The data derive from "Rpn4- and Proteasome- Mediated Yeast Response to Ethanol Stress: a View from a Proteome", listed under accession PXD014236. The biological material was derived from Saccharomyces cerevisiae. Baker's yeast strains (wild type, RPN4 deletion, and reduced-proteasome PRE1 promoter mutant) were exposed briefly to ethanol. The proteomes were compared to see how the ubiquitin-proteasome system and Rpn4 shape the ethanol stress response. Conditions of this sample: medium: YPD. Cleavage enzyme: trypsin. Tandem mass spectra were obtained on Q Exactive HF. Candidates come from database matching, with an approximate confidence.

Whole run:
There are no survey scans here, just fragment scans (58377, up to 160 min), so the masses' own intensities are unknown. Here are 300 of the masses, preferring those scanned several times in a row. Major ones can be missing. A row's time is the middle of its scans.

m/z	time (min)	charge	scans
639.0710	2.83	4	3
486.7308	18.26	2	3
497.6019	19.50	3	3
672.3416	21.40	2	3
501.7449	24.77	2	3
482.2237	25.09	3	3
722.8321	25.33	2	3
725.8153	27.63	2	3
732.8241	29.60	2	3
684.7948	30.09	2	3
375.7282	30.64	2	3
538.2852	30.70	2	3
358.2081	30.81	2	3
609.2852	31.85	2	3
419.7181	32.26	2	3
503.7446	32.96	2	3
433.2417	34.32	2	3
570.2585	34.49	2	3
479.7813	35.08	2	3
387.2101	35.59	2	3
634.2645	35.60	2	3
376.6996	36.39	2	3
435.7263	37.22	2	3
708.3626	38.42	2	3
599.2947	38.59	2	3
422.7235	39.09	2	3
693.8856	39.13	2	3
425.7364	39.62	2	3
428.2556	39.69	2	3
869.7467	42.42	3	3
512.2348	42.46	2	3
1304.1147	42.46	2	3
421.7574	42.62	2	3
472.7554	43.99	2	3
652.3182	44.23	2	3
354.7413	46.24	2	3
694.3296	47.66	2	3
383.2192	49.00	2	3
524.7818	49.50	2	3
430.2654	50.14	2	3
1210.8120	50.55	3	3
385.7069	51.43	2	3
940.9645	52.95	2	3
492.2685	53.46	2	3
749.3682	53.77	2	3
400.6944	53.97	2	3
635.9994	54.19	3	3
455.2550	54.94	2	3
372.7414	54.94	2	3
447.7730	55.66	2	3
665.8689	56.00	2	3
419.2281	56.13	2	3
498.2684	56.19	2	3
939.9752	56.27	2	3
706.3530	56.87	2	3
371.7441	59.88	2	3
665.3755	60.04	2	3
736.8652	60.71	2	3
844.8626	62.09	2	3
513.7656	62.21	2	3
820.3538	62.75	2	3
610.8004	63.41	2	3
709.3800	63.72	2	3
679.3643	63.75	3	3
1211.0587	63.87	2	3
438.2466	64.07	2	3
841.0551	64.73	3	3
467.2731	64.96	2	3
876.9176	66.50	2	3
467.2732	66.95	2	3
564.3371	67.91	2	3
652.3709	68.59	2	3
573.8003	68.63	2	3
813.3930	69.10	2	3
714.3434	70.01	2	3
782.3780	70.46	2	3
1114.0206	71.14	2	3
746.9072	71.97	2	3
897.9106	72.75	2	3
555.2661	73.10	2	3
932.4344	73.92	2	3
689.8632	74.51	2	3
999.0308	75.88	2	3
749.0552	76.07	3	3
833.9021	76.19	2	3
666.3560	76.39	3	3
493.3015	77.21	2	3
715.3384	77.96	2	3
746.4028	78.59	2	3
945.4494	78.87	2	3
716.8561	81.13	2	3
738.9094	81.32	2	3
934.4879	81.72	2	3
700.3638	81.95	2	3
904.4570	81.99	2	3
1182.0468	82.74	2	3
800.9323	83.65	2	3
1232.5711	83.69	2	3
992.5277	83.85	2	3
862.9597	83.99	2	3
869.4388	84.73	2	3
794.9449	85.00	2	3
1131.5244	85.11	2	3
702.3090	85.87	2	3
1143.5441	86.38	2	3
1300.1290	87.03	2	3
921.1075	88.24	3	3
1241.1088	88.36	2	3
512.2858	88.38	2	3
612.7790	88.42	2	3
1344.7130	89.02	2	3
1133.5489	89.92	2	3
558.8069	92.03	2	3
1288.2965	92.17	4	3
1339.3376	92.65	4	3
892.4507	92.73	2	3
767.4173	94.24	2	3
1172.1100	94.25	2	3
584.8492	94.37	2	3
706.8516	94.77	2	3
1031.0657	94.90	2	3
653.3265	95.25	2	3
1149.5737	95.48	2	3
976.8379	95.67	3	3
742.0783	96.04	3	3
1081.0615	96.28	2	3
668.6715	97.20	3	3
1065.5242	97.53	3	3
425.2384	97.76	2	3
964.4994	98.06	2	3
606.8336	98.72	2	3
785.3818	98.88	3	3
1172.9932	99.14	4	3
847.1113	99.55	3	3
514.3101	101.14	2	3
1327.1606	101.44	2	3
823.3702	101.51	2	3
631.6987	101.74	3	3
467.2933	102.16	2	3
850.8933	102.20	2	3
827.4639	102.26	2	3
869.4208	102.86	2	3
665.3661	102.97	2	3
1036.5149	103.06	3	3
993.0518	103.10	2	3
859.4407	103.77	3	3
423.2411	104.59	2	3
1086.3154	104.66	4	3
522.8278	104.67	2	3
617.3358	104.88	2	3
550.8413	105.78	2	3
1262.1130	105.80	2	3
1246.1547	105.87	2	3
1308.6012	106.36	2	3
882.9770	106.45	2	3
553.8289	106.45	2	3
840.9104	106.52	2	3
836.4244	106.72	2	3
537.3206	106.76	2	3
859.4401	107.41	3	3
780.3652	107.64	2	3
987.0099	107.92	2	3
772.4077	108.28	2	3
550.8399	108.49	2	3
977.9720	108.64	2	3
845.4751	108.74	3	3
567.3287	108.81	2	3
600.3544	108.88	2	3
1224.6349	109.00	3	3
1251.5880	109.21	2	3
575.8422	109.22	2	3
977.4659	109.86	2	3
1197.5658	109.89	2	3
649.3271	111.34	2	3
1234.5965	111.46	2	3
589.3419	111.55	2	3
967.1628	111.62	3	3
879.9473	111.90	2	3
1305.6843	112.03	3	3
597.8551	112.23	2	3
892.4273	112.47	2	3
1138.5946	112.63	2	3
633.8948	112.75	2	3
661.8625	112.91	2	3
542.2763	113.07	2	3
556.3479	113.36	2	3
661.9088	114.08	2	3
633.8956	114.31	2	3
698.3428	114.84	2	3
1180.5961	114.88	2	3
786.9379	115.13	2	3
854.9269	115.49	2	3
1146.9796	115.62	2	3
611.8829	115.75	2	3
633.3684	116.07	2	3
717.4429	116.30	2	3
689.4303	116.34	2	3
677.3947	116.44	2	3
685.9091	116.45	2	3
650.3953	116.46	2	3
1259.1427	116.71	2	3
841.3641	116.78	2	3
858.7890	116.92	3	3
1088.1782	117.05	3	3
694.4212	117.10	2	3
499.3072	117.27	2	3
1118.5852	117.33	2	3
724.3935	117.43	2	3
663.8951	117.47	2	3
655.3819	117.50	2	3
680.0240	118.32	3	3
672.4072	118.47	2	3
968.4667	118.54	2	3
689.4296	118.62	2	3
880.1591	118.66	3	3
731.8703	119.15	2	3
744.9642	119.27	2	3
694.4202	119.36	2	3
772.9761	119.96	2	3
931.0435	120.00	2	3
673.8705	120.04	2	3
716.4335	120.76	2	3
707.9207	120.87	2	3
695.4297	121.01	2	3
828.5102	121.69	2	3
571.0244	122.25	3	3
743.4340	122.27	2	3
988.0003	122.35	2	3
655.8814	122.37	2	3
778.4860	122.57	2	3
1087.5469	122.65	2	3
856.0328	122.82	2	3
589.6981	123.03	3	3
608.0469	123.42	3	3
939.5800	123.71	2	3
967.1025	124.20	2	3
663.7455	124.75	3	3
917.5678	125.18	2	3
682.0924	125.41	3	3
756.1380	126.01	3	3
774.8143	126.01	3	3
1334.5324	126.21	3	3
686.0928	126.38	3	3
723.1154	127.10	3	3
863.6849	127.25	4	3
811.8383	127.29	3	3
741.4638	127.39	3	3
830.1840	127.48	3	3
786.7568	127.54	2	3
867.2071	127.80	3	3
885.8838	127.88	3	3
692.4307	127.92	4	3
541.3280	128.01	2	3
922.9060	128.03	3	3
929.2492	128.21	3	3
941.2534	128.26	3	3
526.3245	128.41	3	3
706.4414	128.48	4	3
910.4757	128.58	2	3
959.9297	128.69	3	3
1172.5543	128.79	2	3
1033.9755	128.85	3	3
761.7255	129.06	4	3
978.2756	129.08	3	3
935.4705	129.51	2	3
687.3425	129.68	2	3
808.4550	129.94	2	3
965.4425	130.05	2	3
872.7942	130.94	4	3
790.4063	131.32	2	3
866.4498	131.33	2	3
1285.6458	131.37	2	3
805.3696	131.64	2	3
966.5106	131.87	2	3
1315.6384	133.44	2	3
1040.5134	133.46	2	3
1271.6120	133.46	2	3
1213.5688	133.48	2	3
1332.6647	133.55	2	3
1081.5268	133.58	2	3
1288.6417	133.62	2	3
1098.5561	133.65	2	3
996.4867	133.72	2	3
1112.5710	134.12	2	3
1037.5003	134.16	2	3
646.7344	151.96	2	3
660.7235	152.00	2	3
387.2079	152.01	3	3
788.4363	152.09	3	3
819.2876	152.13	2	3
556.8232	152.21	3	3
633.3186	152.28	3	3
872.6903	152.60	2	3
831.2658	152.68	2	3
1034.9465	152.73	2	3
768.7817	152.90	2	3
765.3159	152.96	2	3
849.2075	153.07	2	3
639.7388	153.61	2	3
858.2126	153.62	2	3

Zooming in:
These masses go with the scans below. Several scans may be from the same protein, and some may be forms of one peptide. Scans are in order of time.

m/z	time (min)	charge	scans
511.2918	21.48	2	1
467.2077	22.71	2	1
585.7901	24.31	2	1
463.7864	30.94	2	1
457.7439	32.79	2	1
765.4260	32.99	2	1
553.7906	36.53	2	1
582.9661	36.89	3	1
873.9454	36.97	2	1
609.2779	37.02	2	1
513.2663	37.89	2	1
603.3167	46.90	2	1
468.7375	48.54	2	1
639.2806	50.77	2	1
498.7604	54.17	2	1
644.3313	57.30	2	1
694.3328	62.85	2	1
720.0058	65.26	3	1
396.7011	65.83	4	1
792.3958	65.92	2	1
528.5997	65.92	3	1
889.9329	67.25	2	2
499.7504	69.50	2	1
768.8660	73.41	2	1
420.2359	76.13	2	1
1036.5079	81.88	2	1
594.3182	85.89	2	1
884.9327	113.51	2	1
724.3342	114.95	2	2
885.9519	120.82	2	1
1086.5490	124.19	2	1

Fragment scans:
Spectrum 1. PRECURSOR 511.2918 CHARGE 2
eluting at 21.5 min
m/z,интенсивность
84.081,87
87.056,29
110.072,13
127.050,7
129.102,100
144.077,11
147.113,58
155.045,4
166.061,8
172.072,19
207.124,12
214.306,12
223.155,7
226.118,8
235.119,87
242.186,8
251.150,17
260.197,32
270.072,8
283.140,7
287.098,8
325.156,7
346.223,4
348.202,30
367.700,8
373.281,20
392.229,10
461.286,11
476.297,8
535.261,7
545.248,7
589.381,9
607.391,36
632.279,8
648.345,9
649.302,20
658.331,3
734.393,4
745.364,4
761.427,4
First choice: NGDKPHLLK
Chance of being right: 0.99
Matched peaks:
mz,ion
129.102,y1-H2O
84.081,Imm-K-NH3
147.113,y1
607.391,y5
260.197,y2
348.202,int. PHL
87.056,a1
649.302,b6
373.281,y3
172.072,b2
110.072,Imm-H
144.077,a2
461.286,int. PHLL
632.279,b6-NH3
287.098,b3
270.072,b3-NH3
476.297,int. KPHL
242.186,y2-H2O
325.156,b6^2
155.045,b2-NH3
745.364,b7-NH3

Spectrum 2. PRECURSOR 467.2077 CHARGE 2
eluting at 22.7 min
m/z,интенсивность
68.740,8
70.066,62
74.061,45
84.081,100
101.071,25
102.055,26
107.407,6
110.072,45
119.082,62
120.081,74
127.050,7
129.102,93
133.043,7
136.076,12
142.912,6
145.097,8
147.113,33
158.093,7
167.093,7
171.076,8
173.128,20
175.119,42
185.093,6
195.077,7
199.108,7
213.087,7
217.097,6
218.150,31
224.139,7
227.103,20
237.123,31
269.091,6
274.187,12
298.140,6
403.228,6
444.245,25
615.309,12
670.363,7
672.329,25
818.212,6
First choice: TC(+57.02)GPDEVR
Chance of being right: 0.85
Matched peaks:
mz,ion
70.066,Imm-P
74.061,a1
175.119,y1
102.055,Imm-E
672.329,y6
274.187,y2
615.309,y5
158.093,y1-NH3
133.043,Imm-C(cam)
403.228,y3

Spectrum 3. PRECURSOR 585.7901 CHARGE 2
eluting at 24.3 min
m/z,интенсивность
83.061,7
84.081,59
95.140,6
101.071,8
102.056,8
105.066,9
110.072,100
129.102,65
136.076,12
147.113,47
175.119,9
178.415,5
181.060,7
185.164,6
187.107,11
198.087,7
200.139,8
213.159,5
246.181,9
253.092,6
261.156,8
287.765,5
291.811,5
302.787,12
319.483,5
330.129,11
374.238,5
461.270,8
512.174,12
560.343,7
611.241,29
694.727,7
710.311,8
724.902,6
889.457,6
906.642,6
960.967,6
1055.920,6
First choice: GSHDDVVQSVK
Chance of being right: 0.99
Matched peaks:
mz,ion
110.072,Imm-H
129.102,y1-H2O
84.081,Imm-K-NH3
147.113,y1
611.241,b6
512.174,b5
187.107,int. SV
330.129,int. DDV
246.181,y2
461.270,y4
101.071,Imm-Q
710.311,b7
560.343,y5
253.092,int. HD
889.457,y8

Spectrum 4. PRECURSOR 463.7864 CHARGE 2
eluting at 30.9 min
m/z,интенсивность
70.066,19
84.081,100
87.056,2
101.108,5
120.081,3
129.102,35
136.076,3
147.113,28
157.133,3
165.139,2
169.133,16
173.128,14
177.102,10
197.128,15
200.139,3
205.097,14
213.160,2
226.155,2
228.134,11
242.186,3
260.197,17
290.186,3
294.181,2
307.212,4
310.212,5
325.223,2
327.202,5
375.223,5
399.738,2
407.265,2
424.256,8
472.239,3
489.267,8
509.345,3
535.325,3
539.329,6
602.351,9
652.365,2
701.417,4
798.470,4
First choice: KPVLNLDK
Chance of being right: 0.98
Matched peaks:
mz,ion
84.081,Imm-K-NH3
129.102,y1-H2O
147.113,y1
70.066,Imm-P
602.351,y5
424.256,int. PVLN
489.267,y4
375.223,y3
310.212,int. PVL
327.202,int. VLN
101.108,a1
798.470,y7
307.212,b3-H2O
701.417,y6
472.239,y4-NH3
535.325,b5-NH3
87.056,Imm-N
325.223,b3
226.155,b2
652.365,int. PVLNLD
399.738,y7^2

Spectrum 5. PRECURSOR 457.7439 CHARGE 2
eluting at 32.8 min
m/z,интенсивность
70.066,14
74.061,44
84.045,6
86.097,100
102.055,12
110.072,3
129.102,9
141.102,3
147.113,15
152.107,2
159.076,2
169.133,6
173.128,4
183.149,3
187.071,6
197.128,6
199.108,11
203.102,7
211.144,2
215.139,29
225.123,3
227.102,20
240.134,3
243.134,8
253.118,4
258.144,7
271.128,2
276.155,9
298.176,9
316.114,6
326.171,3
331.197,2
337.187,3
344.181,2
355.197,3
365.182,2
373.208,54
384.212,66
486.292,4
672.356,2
First choice: LEGEIPEK
Chance of being right: 0.99
Matched peaks:
mz,ion
86.097,Imm-L/I
373.208,y3
215.139,a2
227.102,int. PE
147.113,y1
70.066,Imm-P
102.055,Imm-E
199.108,int. PE-CO
276.155,y2
129.102,y1-H2O
243.134,b2
258.144,y2-H2O
84.045,Imm-E-H2O
316.114,int. EGE
187.071,int. EG
486.292,y4
355.197,y3-H2O
183.149,int. IP-CO
225.123,b2-H2O
211.144,int. IP
672.356,y6
159.076,int. EG-CO

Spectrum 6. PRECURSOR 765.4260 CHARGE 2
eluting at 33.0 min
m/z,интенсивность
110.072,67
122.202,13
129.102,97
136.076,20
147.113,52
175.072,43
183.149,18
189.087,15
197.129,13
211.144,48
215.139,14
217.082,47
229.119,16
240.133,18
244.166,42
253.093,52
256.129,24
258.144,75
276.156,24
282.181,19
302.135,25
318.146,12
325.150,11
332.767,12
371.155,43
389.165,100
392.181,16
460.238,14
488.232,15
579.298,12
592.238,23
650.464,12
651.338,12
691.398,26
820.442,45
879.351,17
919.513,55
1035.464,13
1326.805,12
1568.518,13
First choice: SEAPLIVEGHRPPK
Chance of being right: 0.90
Matched peaks:
mz,ion
129.102,y1-H2O
110.072,Imm-H
919.513,y8
147.113,y1
217.082,b2
820.442,y7
244.166,y2
691.398,y6
282.181,int. APL
189.087,a2

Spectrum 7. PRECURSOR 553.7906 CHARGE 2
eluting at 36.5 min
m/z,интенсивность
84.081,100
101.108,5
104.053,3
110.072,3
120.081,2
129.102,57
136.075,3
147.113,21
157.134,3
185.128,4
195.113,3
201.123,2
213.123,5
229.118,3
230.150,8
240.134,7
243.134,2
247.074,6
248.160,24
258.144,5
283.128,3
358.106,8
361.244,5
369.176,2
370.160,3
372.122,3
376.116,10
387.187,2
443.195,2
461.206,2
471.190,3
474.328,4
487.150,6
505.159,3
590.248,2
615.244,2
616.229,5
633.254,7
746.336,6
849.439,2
First choice: KEEMDLITK
Chance of being right: 0.99
Matched peaks:
mz,ion
84.081,Imm-K-NH3
129.102,y1-H2O
248.160,y2
147.113,y1
376.116,int. EMD
358.106,int. EMD-H2O
230.150,a2
240.134,b2-H2O
633.254,b5
746.336,b6
361.244,y3
101.108,a1
258.144,b2
616.229,b5-NH3
474.328,y4
104.053,Imm-M
505.159,int. EEMD
370.160,b3-NH3
615.244,b5-H2O
387.187,b3
849.439,y7
369.176,b3-H2O

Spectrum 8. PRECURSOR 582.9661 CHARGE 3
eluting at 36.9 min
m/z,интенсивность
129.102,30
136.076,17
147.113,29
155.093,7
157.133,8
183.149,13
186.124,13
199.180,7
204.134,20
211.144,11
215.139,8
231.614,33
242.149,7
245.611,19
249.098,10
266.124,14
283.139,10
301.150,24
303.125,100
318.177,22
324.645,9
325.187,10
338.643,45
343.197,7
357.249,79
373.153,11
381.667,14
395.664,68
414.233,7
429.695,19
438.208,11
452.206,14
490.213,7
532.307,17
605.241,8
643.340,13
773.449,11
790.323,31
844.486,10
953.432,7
First choice: HQSHDANIALQTLNGK
Chance of being right: 0.99
Matched peaks:
mz,ion
303.125,b5^2
395.664,b7^2
338.643,b6^2
790.323,b7
129.102,y1-H2O
147.113,y1
301.150,y3-NH3
318.177,y3
204.134,y2
245.611,b4^2
532.307,y5
266.124,b2
452.206,b8^2
186.124,y2-H2O
643.340,y6-NH3
773.449,y7
325.187,int. LQT-H2O
844.486,y8
249.098,b2-NH3
605.241,b5
215.139,int. TL
490.213,b4
242.149,int. LQ
414.233,y4-NH3
343.197,int. LQT

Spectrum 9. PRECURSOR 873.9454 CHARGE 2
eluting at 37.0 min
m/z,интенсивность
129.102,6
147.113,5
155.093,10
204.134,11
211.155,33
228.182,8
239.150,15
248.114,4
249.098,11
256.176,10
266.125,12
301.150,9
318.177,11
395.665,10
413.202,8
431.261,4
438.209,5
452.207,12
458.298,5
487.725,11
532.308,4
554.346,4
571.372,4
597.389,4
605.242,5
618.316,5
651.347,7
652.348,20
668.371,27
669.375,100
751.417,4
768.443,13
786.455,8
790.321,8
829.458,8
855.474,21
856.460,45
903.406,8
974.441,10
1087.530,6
The same neutral mass as scan 8, in a different charge state and at about the same time. The peaks in common include scan 8's b2, b5, b7, b8^2, y1, y2, y3 and y5.
First choice: HQSHDANIALQTLNGK
Chance of being right: 0.99
Matched peaks:
mz,ion
266.125,b2
452.207,b8^2
318.177,y3
487.725,b9^2
249.098,b2-NH3
204.134,y2
974.441,b9
301.150,y3-NH3
790.321,b7
903.406,b8
1087.530,b10
129.102,y1-H2O
147.113,y1
605.242,b5
532.308,y5
248.114,b2-H2O
431.261,y4

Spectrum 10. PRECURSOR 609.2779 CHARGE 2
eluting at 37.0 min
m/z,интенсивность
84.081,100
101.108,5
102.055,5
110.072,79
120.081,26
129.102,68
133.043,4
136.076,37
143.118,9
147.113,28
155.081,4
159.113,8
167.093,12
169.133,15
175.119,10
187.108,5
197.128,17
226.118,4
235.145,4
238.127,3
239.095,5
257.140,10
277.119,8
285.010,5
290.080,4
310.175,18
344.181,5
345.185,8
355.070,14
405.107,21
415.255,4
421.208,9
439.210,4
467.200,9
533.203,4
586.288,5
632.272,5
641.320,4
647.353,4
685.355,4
First choice: KC(+57.02)EDVFEYK
Chance of being right: 0.98
Matched peaks:
mz,ion
84.081,Imm-K-NH3
129.102,y1-H2O
136.076,Imm-Y
147.113,y1
120.081,Imm-F
405.107,int. C(+57.02)ED
310.175,y2
421.208,y3-H2O
632.272,b5
102.055,Imm-E
101.108,a1
586.288,y4
133.043,Imm-C(cam)
685.355,y5
533.203,b4

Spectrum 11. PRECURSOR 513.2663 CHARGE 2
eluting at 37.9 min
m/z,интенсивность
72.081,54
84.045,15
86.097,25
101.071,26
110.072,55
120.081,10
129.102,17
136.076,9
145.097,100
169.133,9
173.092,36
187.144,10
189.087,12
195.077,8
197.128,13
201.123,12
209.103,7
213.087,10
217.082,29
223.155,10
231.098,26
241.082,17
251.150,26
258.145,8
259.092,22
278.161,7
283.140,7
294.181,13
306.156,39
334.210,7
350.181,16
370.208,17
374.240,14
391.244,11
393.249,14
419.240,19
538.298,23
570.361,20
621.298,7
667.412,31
First choice: TASEVPAHLT
Chance of being right: 0.25
Matched peaks:
mz,ion
145.097,a2
110.072,Imm-H
72.081,Imm-V
306.156,int. PAH
173.092,b2
86.097,Imm-L/I
538.298,y5
419.240,int. PAHL
370.208,y3
84.045,Imm-E-H2O

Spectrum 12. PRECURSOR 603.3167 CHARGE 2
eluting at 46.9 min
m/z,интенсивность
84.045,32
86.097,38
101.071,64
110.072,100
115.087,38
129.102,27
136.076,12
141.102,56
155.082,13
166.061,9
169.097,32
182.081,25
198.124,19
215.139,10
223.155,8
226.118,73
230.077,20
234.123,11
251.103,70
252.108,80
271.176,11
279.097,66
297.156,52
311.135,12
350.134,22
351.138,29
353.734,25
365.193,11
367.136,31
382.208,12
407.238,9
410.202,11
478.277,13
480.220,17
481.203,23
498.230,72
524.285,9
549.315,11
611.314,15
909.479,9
First choice: APQAAGVIHNDL
Chance of being right: 0.75
Matched peaks:
mz,ion
110.072,Imm-H
498.230,y4
101.071,Imm-Q
141.102,a2
297.156,b3
86.097,Imm-L/I
84.045,Imm-Q-NH3
169.097,b2
367.136,int. HND
481.203,y4-NH3
480.220,y4-H2O
611.314,y5
365.193,int. IHN
909.479,y9
524.285,int. PQAAGV
407.238,int. GVIH

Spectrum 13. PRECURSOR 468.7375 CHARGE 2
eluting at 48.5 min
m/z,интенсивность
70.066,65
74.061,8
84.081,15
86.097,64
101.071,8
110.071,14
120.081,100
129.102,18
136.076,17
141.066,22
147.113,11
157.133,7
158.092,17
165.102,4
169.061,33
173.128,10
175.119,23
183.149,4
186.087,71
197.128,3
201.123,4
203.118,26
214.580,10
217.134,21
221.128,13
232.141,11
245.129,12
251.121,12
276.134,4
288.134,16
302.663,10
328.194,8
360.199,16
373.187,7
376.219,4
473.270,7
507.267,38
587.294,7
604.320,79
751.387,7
First choice: ANFPFQGR
Chance of being right: 0.99
Matched peaks:
mz,ion
120.081,Imm-F
604.320,y5
186.087,b2
70.066,Imm-P
507.267,y4
169.061,b2-NH3
175.119,y1
217.134,int. FP-CO
158.092,a2
360.199,y3
245.129,int. FP
232.141,y2
302.663,y5^2
101.071,Imm-Q
587.294,y5-NH3
751.387,y6
373.187,int. PFQ
276.134,int. FQ

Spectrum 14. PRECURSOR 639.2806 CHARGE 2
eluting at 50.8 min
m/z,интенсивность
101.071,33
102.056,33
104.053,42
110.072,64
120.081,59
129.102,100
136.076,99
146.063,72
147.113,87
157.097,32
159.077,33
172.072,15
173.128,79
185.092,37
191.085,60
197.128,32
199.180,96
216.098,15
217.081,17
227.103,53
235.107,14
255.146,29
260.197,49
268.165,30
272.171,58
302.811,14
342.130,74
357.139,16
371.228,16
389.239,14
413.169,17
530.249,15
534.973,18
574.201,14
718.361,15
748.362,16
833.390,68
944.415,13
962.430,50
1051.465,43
First choice: MSPEDAEEELK
Chance of being right: 0.99
Matched peaks:
mz,ion
129.102,y1-H2O
147.113,y1
342.130,int. PED
833.390,y7
191.085,a2
962.430,y8
260.197,y2
104.053,Imm-M
102.056,Imm-E
413.169,int. PEDA
371.228,y3-H2O
718.361,y6
530.249,y9^2
389.239,y3
944.415,y8-H2O

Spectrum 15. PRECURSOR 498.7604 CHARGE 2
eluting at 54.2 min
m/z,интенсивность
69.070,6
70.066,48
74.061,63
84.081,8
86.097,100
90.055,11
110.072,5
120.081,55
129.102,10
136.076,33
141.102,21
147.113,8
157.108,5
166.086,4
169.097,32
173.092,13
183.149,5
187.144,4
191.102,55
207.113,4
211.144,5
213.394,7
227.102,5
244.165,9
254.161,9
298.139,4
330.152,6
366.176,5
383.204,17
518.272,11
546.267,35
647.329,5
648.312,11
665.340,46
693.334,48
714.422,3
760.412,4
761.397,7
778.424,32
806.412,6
First choice: RPEYFITA
Chance of being right: 0.99
Matched peaks:
mz,ion
86.097,Imm-L/I
74.061,Imm-T
120.081,Imm-F
191.102,y2
70.066,Imm-P
693.334,b5
665.340,a5
546.267,b4
136.076,Imm-Y
778.424,a6
383.204,b3
173.092,y2-H2O
90.055,y1
518.272,a4
254.161,b2
806.412,b6
366.176,b3-NH3
227.102,int. PE

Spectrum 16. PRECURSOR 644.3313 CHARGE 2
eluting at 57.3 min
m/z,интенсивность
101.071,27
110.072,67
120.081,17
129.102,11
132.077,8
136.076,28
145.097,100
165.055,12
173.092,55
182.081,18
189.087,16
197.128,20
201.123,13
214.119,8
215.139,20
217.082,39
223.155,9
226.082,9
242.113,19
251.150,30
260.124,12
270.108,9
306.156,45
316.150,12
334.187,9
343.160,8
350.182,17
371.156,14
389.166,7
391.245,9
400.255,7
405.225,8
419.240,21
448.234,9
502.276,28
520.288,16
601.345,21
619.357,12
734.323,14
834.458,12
First choice: TASEVPAHLTVY
Chance of being right: 0.60
Matched peaks:
mz,ion
145.097,a2
110.072,Imm-H
173.092,b2
306.156,int. PAH
136.076,Imm-Y
419.240,int. PAHL
242.113,b3-H2O
182.081,y1
520.288,int. PAHLT
371.156,b4-H2O
316.150,int. SEV
260.124,b3
619.357,int. PAHLTV
405.225,int. VPAH
389.166,b4

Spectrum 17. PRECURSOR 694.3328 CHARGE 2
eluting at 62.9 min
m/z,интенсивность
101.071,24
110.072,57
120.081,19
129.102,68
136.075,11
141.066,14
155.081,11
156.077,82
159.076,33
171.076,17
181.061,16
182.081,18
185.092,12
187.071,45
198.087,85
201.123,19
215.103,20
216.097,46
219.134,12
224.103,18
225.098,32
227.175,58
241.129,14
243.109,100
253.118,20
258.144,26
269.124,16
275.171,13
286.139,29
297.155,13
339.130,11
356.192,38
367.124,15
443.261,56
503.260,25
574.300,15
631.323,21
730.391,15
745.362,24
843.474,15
First choice: GASAGEGLGNAFLSH
Chance of being right: 0.99
Matched peaks:
mz,ion
243.109,y2
198.087,b3-H2O
156.077,y1
110.072,Imm-H
216.097,b3
187.071,int. GE
356.192,y3
159.076,int. AS
225.098,y2-H2O
503.260,y4
745.362,y7
101.071,a2
120.081,Imm-F
201.123,int. LS
269.124,b4-H2O
574.300,y5
141.066,int. AS-H2O

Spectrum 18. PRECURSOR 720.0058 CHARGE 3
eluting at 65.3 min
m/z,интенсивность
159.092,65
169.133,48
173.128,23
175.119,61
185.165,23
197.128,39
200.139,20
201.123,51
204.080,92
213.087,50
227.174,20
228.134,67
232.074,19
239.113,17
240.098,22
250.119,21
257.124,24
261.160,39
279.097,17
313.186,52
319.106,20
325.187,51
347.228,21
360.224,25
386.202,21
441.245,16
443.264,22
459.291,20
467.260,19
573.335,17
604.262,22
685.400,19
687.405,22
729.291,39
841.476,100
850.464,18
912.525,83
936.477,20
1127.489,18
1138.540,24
First choice: C(+57.02)ASPMHGQNPDIYDIVNVK
Chance of being right: 0.90
Matched peaks:
mz,ion
204.080,a2
360.224,y3
687.405,y6
319.106,b3
459.291,y4
232.074,b2
850.464,y7

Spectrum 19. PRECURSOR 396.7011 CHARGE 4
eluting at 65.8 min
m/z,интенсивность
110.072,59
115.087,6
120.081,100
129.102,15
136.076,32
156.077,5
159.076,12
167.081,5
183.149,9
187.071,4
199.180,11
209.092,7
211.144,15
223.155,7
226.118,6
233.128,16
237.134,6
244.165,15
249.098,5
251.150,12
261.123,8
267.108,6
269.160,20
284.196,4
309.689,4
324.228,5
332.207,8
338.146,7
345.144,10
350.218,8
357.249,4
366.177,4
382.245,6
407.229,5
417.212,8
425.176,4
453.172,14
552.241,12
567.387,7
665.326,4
First choice: DKPYFDAEHVIHI
Chance of being right: 0.75
Matched peaks:
mz,ion
120.081,Imm-F
110.072,Imm-H
136.076,Imm-Y
269.160,y2
233.128,int. PY-CO
453.172,int. DAEH
552.241,b9^2
159.076,int. DA-CO
251.150,y2-H2O
261.123,int. PY
350.218,int. HVI
338.146,int. AEH
382.245,y3
226.118,b2-H2O
267.108,int. EH
237.134,int. HV
249.098,int. EH-H2O
366.177,int. EHV
187.071,int. DA
309.689,y5^2

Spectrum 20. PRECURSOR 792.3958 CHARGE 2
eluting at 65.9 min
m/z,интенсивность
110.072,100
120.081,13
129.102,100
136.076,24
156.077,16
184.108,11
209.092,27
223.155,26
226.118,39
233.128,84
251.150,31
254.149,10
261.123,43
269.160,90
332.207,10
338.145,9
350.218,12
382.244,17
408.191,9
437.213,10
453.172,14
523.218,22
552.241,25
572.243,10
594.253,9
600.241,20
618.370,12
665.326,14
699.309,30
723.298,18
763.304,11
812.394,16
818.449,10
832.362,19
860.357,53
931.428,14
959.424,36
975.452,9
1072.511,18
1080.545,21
First choice: DKPYFDAEHVIHI
Chance of being right: 0.99
Matched peaks:
mz,ion
110.072,Imm-H
269.160,y2
226.118,b2-H2O
251.150,y2-H2O
552.241,b9^2
136.076,Imm-Y
523.218,int. PYFD
1080.545,y9
723.298,int. PYFDAE
382.244,y3
453.172,int. DAEH
120.081,Imm-F
350.218,int. HVI
618.370,y5
437.213,int. AEHV
818.449,y7
338.145,int. AEH
408.191,int. PYF
594.253,int. PYFDA

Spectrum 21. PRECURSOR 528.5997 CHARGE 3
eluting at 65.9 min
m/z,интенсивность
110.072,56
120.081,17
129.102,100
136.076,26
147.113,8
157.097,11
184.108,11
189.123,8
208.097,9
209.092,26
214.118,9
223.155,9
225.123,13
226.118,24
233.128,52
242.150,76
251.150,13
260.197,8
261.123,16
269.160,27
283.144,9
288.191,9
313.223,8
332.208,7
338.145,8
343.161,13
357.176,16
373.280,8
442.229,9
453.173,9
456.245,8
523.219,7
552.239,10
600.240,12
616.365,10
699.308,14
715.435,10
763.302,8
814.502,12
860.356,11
First choice: DKPYFDAEHVIHI
Chance of being right: 0.55
Matched peaks:
mz,ion
110.072,Imm-H
269.160,y2
136.076,Imm-Y
226.118,b2-H2O
120.081,Imm-F
251.150,y2-H2O
552.239,b9^2
453.173,int. DAEH
338.145,int. AEH
523.219,int. PYFD

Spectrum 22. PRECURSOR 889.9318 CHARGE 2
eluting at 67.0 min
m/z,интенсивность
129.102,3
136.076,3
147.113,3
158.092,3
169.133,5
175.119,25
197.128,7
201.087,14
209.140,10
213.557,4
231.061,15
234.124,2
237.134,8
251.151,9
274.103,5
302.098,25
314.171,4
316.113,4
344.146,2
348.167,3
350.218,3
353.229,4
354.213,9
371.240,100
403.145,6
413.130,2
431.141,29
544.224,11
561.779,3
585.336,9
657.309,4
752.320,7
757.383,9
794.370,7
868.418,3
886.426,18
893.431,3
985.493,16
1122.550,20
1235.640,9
First choice: DDAEIIHVEGDVDPVR
Chance of being right: 0.99
Matched peaks:
mz,ion
371.240,y3
431.141,b4
175.119,y1
302.098,b3
1122.550,y10
886.426,y8
985.493,y9
231.061,b2
201.087,int. AE
544.224,b5
209.140,int. HV-CO
1235.640,y11
354.213,y3-NH3
585.336,y5
757.383,y7
251.151,int. IH
237.134,int. HV
794.370,b7
197.128,int. PV
403.145,a4
274.103,a3
169.133,int. PV-CO
657.309,b6
316.113,int. DAE
353.229,y3-H2O
314.171,int. AEI
893.431,b8
350.218,int. IHV
158.092,y1-NH3
561.779,y10^2
868.418,y8-H2O
413.130,b4-H2O

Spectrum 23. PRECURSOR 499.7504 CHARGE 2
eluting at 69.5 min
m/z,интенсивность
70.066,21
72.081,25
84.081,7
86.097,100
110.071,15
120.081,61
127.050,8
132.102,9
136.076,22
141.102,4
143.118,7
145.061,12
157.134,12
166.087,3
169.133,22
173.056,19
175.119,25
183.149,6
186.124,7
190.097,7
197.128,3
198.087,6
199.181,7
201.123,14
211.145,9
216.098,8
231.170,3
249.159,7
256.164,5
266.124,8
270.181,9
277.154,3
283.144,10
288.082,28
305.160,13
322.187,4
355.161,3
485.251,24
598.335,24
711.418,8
First choice: DGDIIYFR
Chance of being right: 0.99
Matched peaks:
mz,ion
86.097,Imm-L/I
120.081,Imm-F
288.082,b3
175.119,y1
598.335,y4
485.251,y3
136.076,Imm-Y
173.056,b2
305.160,y2-NH3
145.061,a2
711.418,y5
249.159,int. IY-CO
322.187,y2
277.154,int. IY

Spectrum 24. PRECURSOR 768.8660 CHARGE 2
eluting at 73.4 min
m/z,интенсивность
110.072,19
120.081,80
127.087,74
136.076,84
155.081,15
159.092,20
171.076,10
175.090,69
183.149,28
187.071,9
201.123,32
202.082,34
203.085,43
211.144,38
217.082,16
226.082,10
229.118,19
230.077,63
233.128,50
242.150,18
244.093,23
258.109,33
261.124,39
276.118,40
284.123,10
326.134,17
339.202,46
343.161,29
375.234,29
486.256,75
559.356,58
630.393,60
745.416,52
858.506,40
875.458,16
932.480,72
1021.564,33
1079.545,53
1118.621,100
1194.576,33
First choice: NDLDFGNSDAISLR
Chance of being right: 0.99
Matched peaks:
mz,ion
120.081,Imm-F
932.480,y9
230.077,b2
559.356,y5
1079.545,y10
202.082,a2
1194.576,y11
343.161,b3
375.234,y3
326.134,b3-NH3
875.458,y8

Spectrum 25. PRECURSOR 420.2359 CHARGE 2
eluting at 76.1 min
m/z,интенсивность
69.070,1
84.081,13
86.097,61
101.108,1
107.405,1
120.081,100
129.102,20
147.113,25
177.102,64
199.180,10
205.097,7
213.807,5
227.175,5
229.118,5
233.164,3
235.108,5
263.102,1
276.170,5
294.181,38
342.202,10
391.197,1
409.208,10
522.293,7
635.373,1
First choice: GFILDFK
Chance of being right: 0.99
Matched peaks:
mz,ion
120.081,Imm-F
177.102,a2
86.097,Imm-L/I
294.181,y2
147.113,y1
129.102,y1-H2O
84.081,Imm-K-NH3
199.180,int. IL-CO
342.202,int. ILD
409.208,y3
205.097,b2
522.293,y4
276.170,y2-H2O
235.108,int. DF-CO
229.118,int. LD
227.175,int. IL
635.373,y5
391.197,y3-H2O
101.108,Imm-K
263.102,int. DF

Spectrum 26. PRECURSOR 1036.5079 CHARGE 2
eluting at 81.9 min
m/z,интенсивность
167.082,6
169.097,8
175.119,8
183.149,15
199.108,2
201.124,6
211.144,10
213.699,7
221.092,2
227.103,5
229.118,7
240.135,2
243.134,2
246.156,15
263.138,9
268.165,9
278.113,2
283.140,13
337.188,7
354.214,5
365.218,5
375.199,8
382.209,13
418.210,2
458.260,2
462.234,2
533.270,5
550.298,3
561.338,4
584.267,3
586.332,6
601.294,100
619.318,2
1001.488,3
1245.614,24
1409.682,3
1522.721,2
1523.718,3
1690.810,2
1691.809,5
First choice: PLGNPANYPFATIDPEEAR
Chance of being right: 0.99
Matched peaks:
mz,ion
601.294,y5
1245.614,y11
183.149,a2
246.156,y2
283.140,int. NPA
382.209,b4
211.144,b2
268.165,b3
375.199,y3
175.119,y1
169.097,int. PA
229.118,int. ID
201.124,int. ID-CO
227.103,int. PE
354.214,a4
533.270,b6-NH3
550.298,b6
584.267,y5-NH3
1001.488,y9
1523.718,y13 iso1
199.108,int. PE-CO
1522.721,y13
1690.810,y15
278.113,int. NY
462.234,b5-NH3

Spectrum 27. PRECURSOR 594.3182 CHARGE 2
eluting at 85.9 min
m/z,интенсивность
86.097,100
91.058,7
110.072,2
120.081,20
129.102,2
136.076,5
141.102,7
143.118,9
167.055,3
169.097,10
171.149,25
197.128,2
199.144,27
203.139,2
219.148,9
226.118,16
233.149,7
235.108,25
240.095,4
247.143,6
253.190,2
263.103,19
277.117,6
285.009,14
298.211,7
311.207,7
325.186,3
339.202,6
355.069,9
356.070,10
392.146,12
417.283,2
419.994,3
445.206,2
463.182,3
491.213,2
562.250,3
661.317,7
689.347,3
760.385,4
First choice: VVVFEDAPAGIA
Chance of being right: 0.70
Matched peaks:
mz,ion
86.097,Imm-L/I
199.144,b2
171.149,a2
120.081,Imm-F
226.118,int. PAG
392.146,int. FED
169.097,int. AP
219.148,int. VF-CO
298.211,b3
141.102,int. AP-CO
247.143,int. VF
277.117,int. FE
339.202,int. PAGI
760.385,b7
463.182,int. FEDA
689.347,b6
491.213,int. VFED
203.139,y2

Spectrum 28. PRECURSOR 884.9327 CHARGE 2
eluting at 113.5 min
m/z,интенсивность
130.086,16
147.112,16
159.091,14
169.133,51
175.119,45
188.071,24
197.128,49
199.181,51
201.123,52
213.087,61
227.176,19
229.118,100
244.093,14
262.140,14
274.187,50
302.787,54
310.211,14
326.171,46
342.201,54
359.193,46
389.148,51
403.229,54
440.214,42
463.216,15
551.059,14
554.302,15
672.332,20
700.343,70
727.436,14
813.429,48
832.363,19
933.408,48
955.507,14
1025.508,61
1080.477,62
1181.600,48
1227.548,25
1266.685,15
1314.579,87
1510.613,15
Relative to scan 2, the neutral mass is about 835.45 Da heavier. Recurring here: that scan's y1, y2, y3 and y6.
First choice: LDLISFFTC(+57.02)GPDEVR
Chance of being right: 0.99
Matched peaks:
mz,ion
229.118,b2
1314.579,y11
1080.477,y9
213.087,int. PD
342.201,b3
403.229,y3
201.123,a2
199.181,int. LI-CO
274.187,y2
933.408,y8
175.119,y1
1227.548,y10
672.332,y6
227.176,int. LI
832.363,y7

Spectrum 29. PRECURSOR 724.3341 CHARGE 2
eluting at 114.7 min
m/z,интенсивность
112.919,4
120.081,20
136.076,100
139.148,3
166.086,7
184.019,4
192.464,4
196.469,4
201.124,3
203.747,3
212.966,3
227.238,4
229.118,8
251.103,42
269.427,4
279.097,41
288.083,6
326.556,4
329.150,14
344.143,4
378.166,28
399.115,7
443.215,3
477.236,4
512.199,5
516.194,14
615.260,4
First choice: DYVVEDGDIIYF
Chance of being right: 0.75
Matched peaks:
mz,ion
136.076,Imm-Y
251.103,a2
279.097,b2
378.166,b3
120.081,Imm-F
329.150,y2
229.118,int. VE
166.086,y1
288.083,int. DGD
477.236,b4
344.143,int. VED
443.215,int. VVED
201.124,int. VE-CO

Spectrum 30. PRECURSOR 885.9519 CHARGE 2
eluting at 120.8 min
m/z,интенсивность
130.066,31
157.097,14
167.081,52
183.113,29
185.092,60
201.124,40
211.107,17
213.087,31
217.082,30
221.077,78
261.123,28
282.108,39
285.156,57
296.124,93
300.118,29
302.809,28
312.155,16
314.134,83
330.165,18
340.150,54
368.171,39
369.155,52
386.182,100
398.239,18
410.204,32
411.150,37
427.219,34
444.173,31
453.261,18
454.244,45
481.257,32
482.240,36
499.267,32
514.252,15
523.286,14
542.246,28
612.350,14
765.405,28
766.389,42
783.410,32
First choice: QWAIINGIIDPSELSD
Chance of being right: 0.90
Matched peaks:
mz,ion
386.182,b3
296.124,int. PSE-H2O
314.134,int. PSE
221.077,y2
285.156,int. ING
369.155,b3-NH3
766.389,b7-NH3
368.171,b3-H2O
282.108,int. DPS-H2O
482.240,b4-NH3
427.219,int. PSEL
499.267,b4
481.257,b4-H2O
783.410,b7
300.118,int. DPS
765.405,b7-H2O
398.239,int. IING
330.165,int. SEL
312.155,int. SEL-H2O
514.252,int. PSELS
612.350,b5

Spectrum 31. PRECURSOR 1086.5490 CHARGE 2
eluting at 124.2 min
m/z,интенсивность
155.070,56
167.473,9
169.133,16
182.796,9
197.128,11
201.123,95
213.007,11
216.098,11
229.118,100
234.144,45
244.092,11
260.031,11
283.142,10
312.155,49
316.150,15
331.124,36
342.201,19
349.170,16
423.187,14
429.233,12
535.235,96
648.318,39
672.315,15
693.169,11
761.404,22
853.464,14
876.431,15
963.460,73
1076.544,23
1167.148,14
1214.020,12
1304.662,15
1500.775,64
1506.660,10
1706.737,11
First choice: N(+0.98)LISNEPVDLLSDLLGEDSK
Chance of being right: 0.95
Matched peaks:
mz,ion
229.118,b2
535.235,y5
201.123,a2
963.460,y9
1500.775,y14
312.155,int. PVD
234.144,y2
648.318,y6
331.124,int. SNE
1076.544,y10
761.404,y7
342.201,b3
349.170,y3
169.133,int. PV-CO
316.150,int. LSD
1304.662,y12
672.315,b6
876.431,y8
429.233,b4
197.128,int. PV
216.098,int. NE-CO
244.092,int. NE

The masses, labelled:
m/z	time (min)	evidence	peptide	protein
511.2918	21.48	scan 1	NGDKPHLLK	RPL6B
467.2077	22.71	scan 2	TC(+57.02)GPDEVR	OLA1
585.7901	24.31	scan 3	GSHDDVVQSVK	YPR127W
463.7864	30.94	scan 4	KPVLNLDK	RPL28
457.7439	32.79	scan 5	LEGEIPEK	GPP1
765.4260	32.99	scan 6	SEAPLIVEGHRPPK	YCF1
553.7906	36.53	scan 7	KEEMDLITK	OLA1
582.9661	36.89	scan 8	HQSHDANIALQTLNGK	PUB1
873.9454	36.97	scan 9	HQSHDANIALQTLNGK	PUB1
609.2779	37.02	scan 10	KC(+57.02)EDVFEYK	OLA1
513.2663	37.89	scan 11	TASEVPAHLT (only a guess)	OLA1, if the peptide is right
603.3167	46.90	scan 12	APQAAGVIHNDL (uncertain)	OLA1, if the peptide is right
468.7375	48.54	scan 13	ANFPFQGR	PUB1
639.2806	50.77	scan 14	MSPEDAEEELK	OLA1
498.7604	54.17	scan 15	RPEYFITA	GPP1
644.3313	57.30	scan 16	TASEVPAHLTVY (uncertain)	OLA1, if the peptide is right
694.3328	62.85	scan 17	GASAGEGLGNAFLSH	OLA1
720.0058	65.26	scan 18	C(+57.02)ASPMHGQNPDIYDIVNVK	ERG26
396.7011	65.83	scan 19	DKPYFDAEHVIHI (uncertain)	GPP1, if the peptide is right
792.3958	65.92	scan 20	DKPYFDAEHVIHI	GPP1
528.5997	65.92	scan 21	DKPYFDAEHVIHI (uncertain)	GPP1, if the peptide is right
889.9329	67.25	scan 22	DDAEIIHVEGDVDPVR	OLA1
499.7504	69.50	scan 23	DGDIIYFR	OLA1
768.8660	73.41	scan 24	NDLDFGNSDAISLR	YCF1
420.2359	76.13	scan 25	GFILDFK	PUB1
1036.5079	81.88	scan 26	PLGNPANYPFATIDPEEAR	OLA1
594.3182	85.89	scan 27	VVVFEDAPAGIA (uncertain)	GPP1 (or a close relative), if the peptide is right
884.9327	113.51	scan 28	LDLISFFTC(+57.02)GPDEVR	OLA1
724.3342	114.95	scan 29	DYVVEDGDIIYF (uncertain)	OLA1, if the peptide is right
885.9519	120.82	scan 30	QWAIINGIIDPSELSD	ALO1
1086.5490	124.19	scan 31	N(+0.98)LISNEPVDLLSDLLGEDSK	APL4

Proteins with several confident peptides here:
- Scans 2, 7, 10, 14, 17, 22, 23, 26 and 28: 9 peptides of Obg-like ATPase 1 (OLA1, P38219). These scans cover residues 44-62, 99-113, 128-143, 184-192, 276-286, 305-319, 351-359 and 381-388 of its 394 residues. Scans 11, 12, 16 and 29 may belong here too.
- Scans 5, 15 and 20: 3 peptides of Glycerol-1-phosphate phosphohydrolase 1 (GPP1, P41277). These scans cover residues 40-52, 78-85 and 133-140 of its 250 residues. Scans 19, 21 and 27 may belong here too.
- Scans 6 and 24: 2 peptides of Metal resistance protein YCF1 (YCF1, P39109). These scans cover residues 892-905 and 1251-1264 of its 1515 residues.
- Scans 8, 9, 13 and 25: 3 peptides of Nuclear and cytoplasmic polyadenylated RNA-binding protein PUB1 (PUB1, P32588). These scans cover residues 123-138, 365-371 and 397-404 of its 453 residues.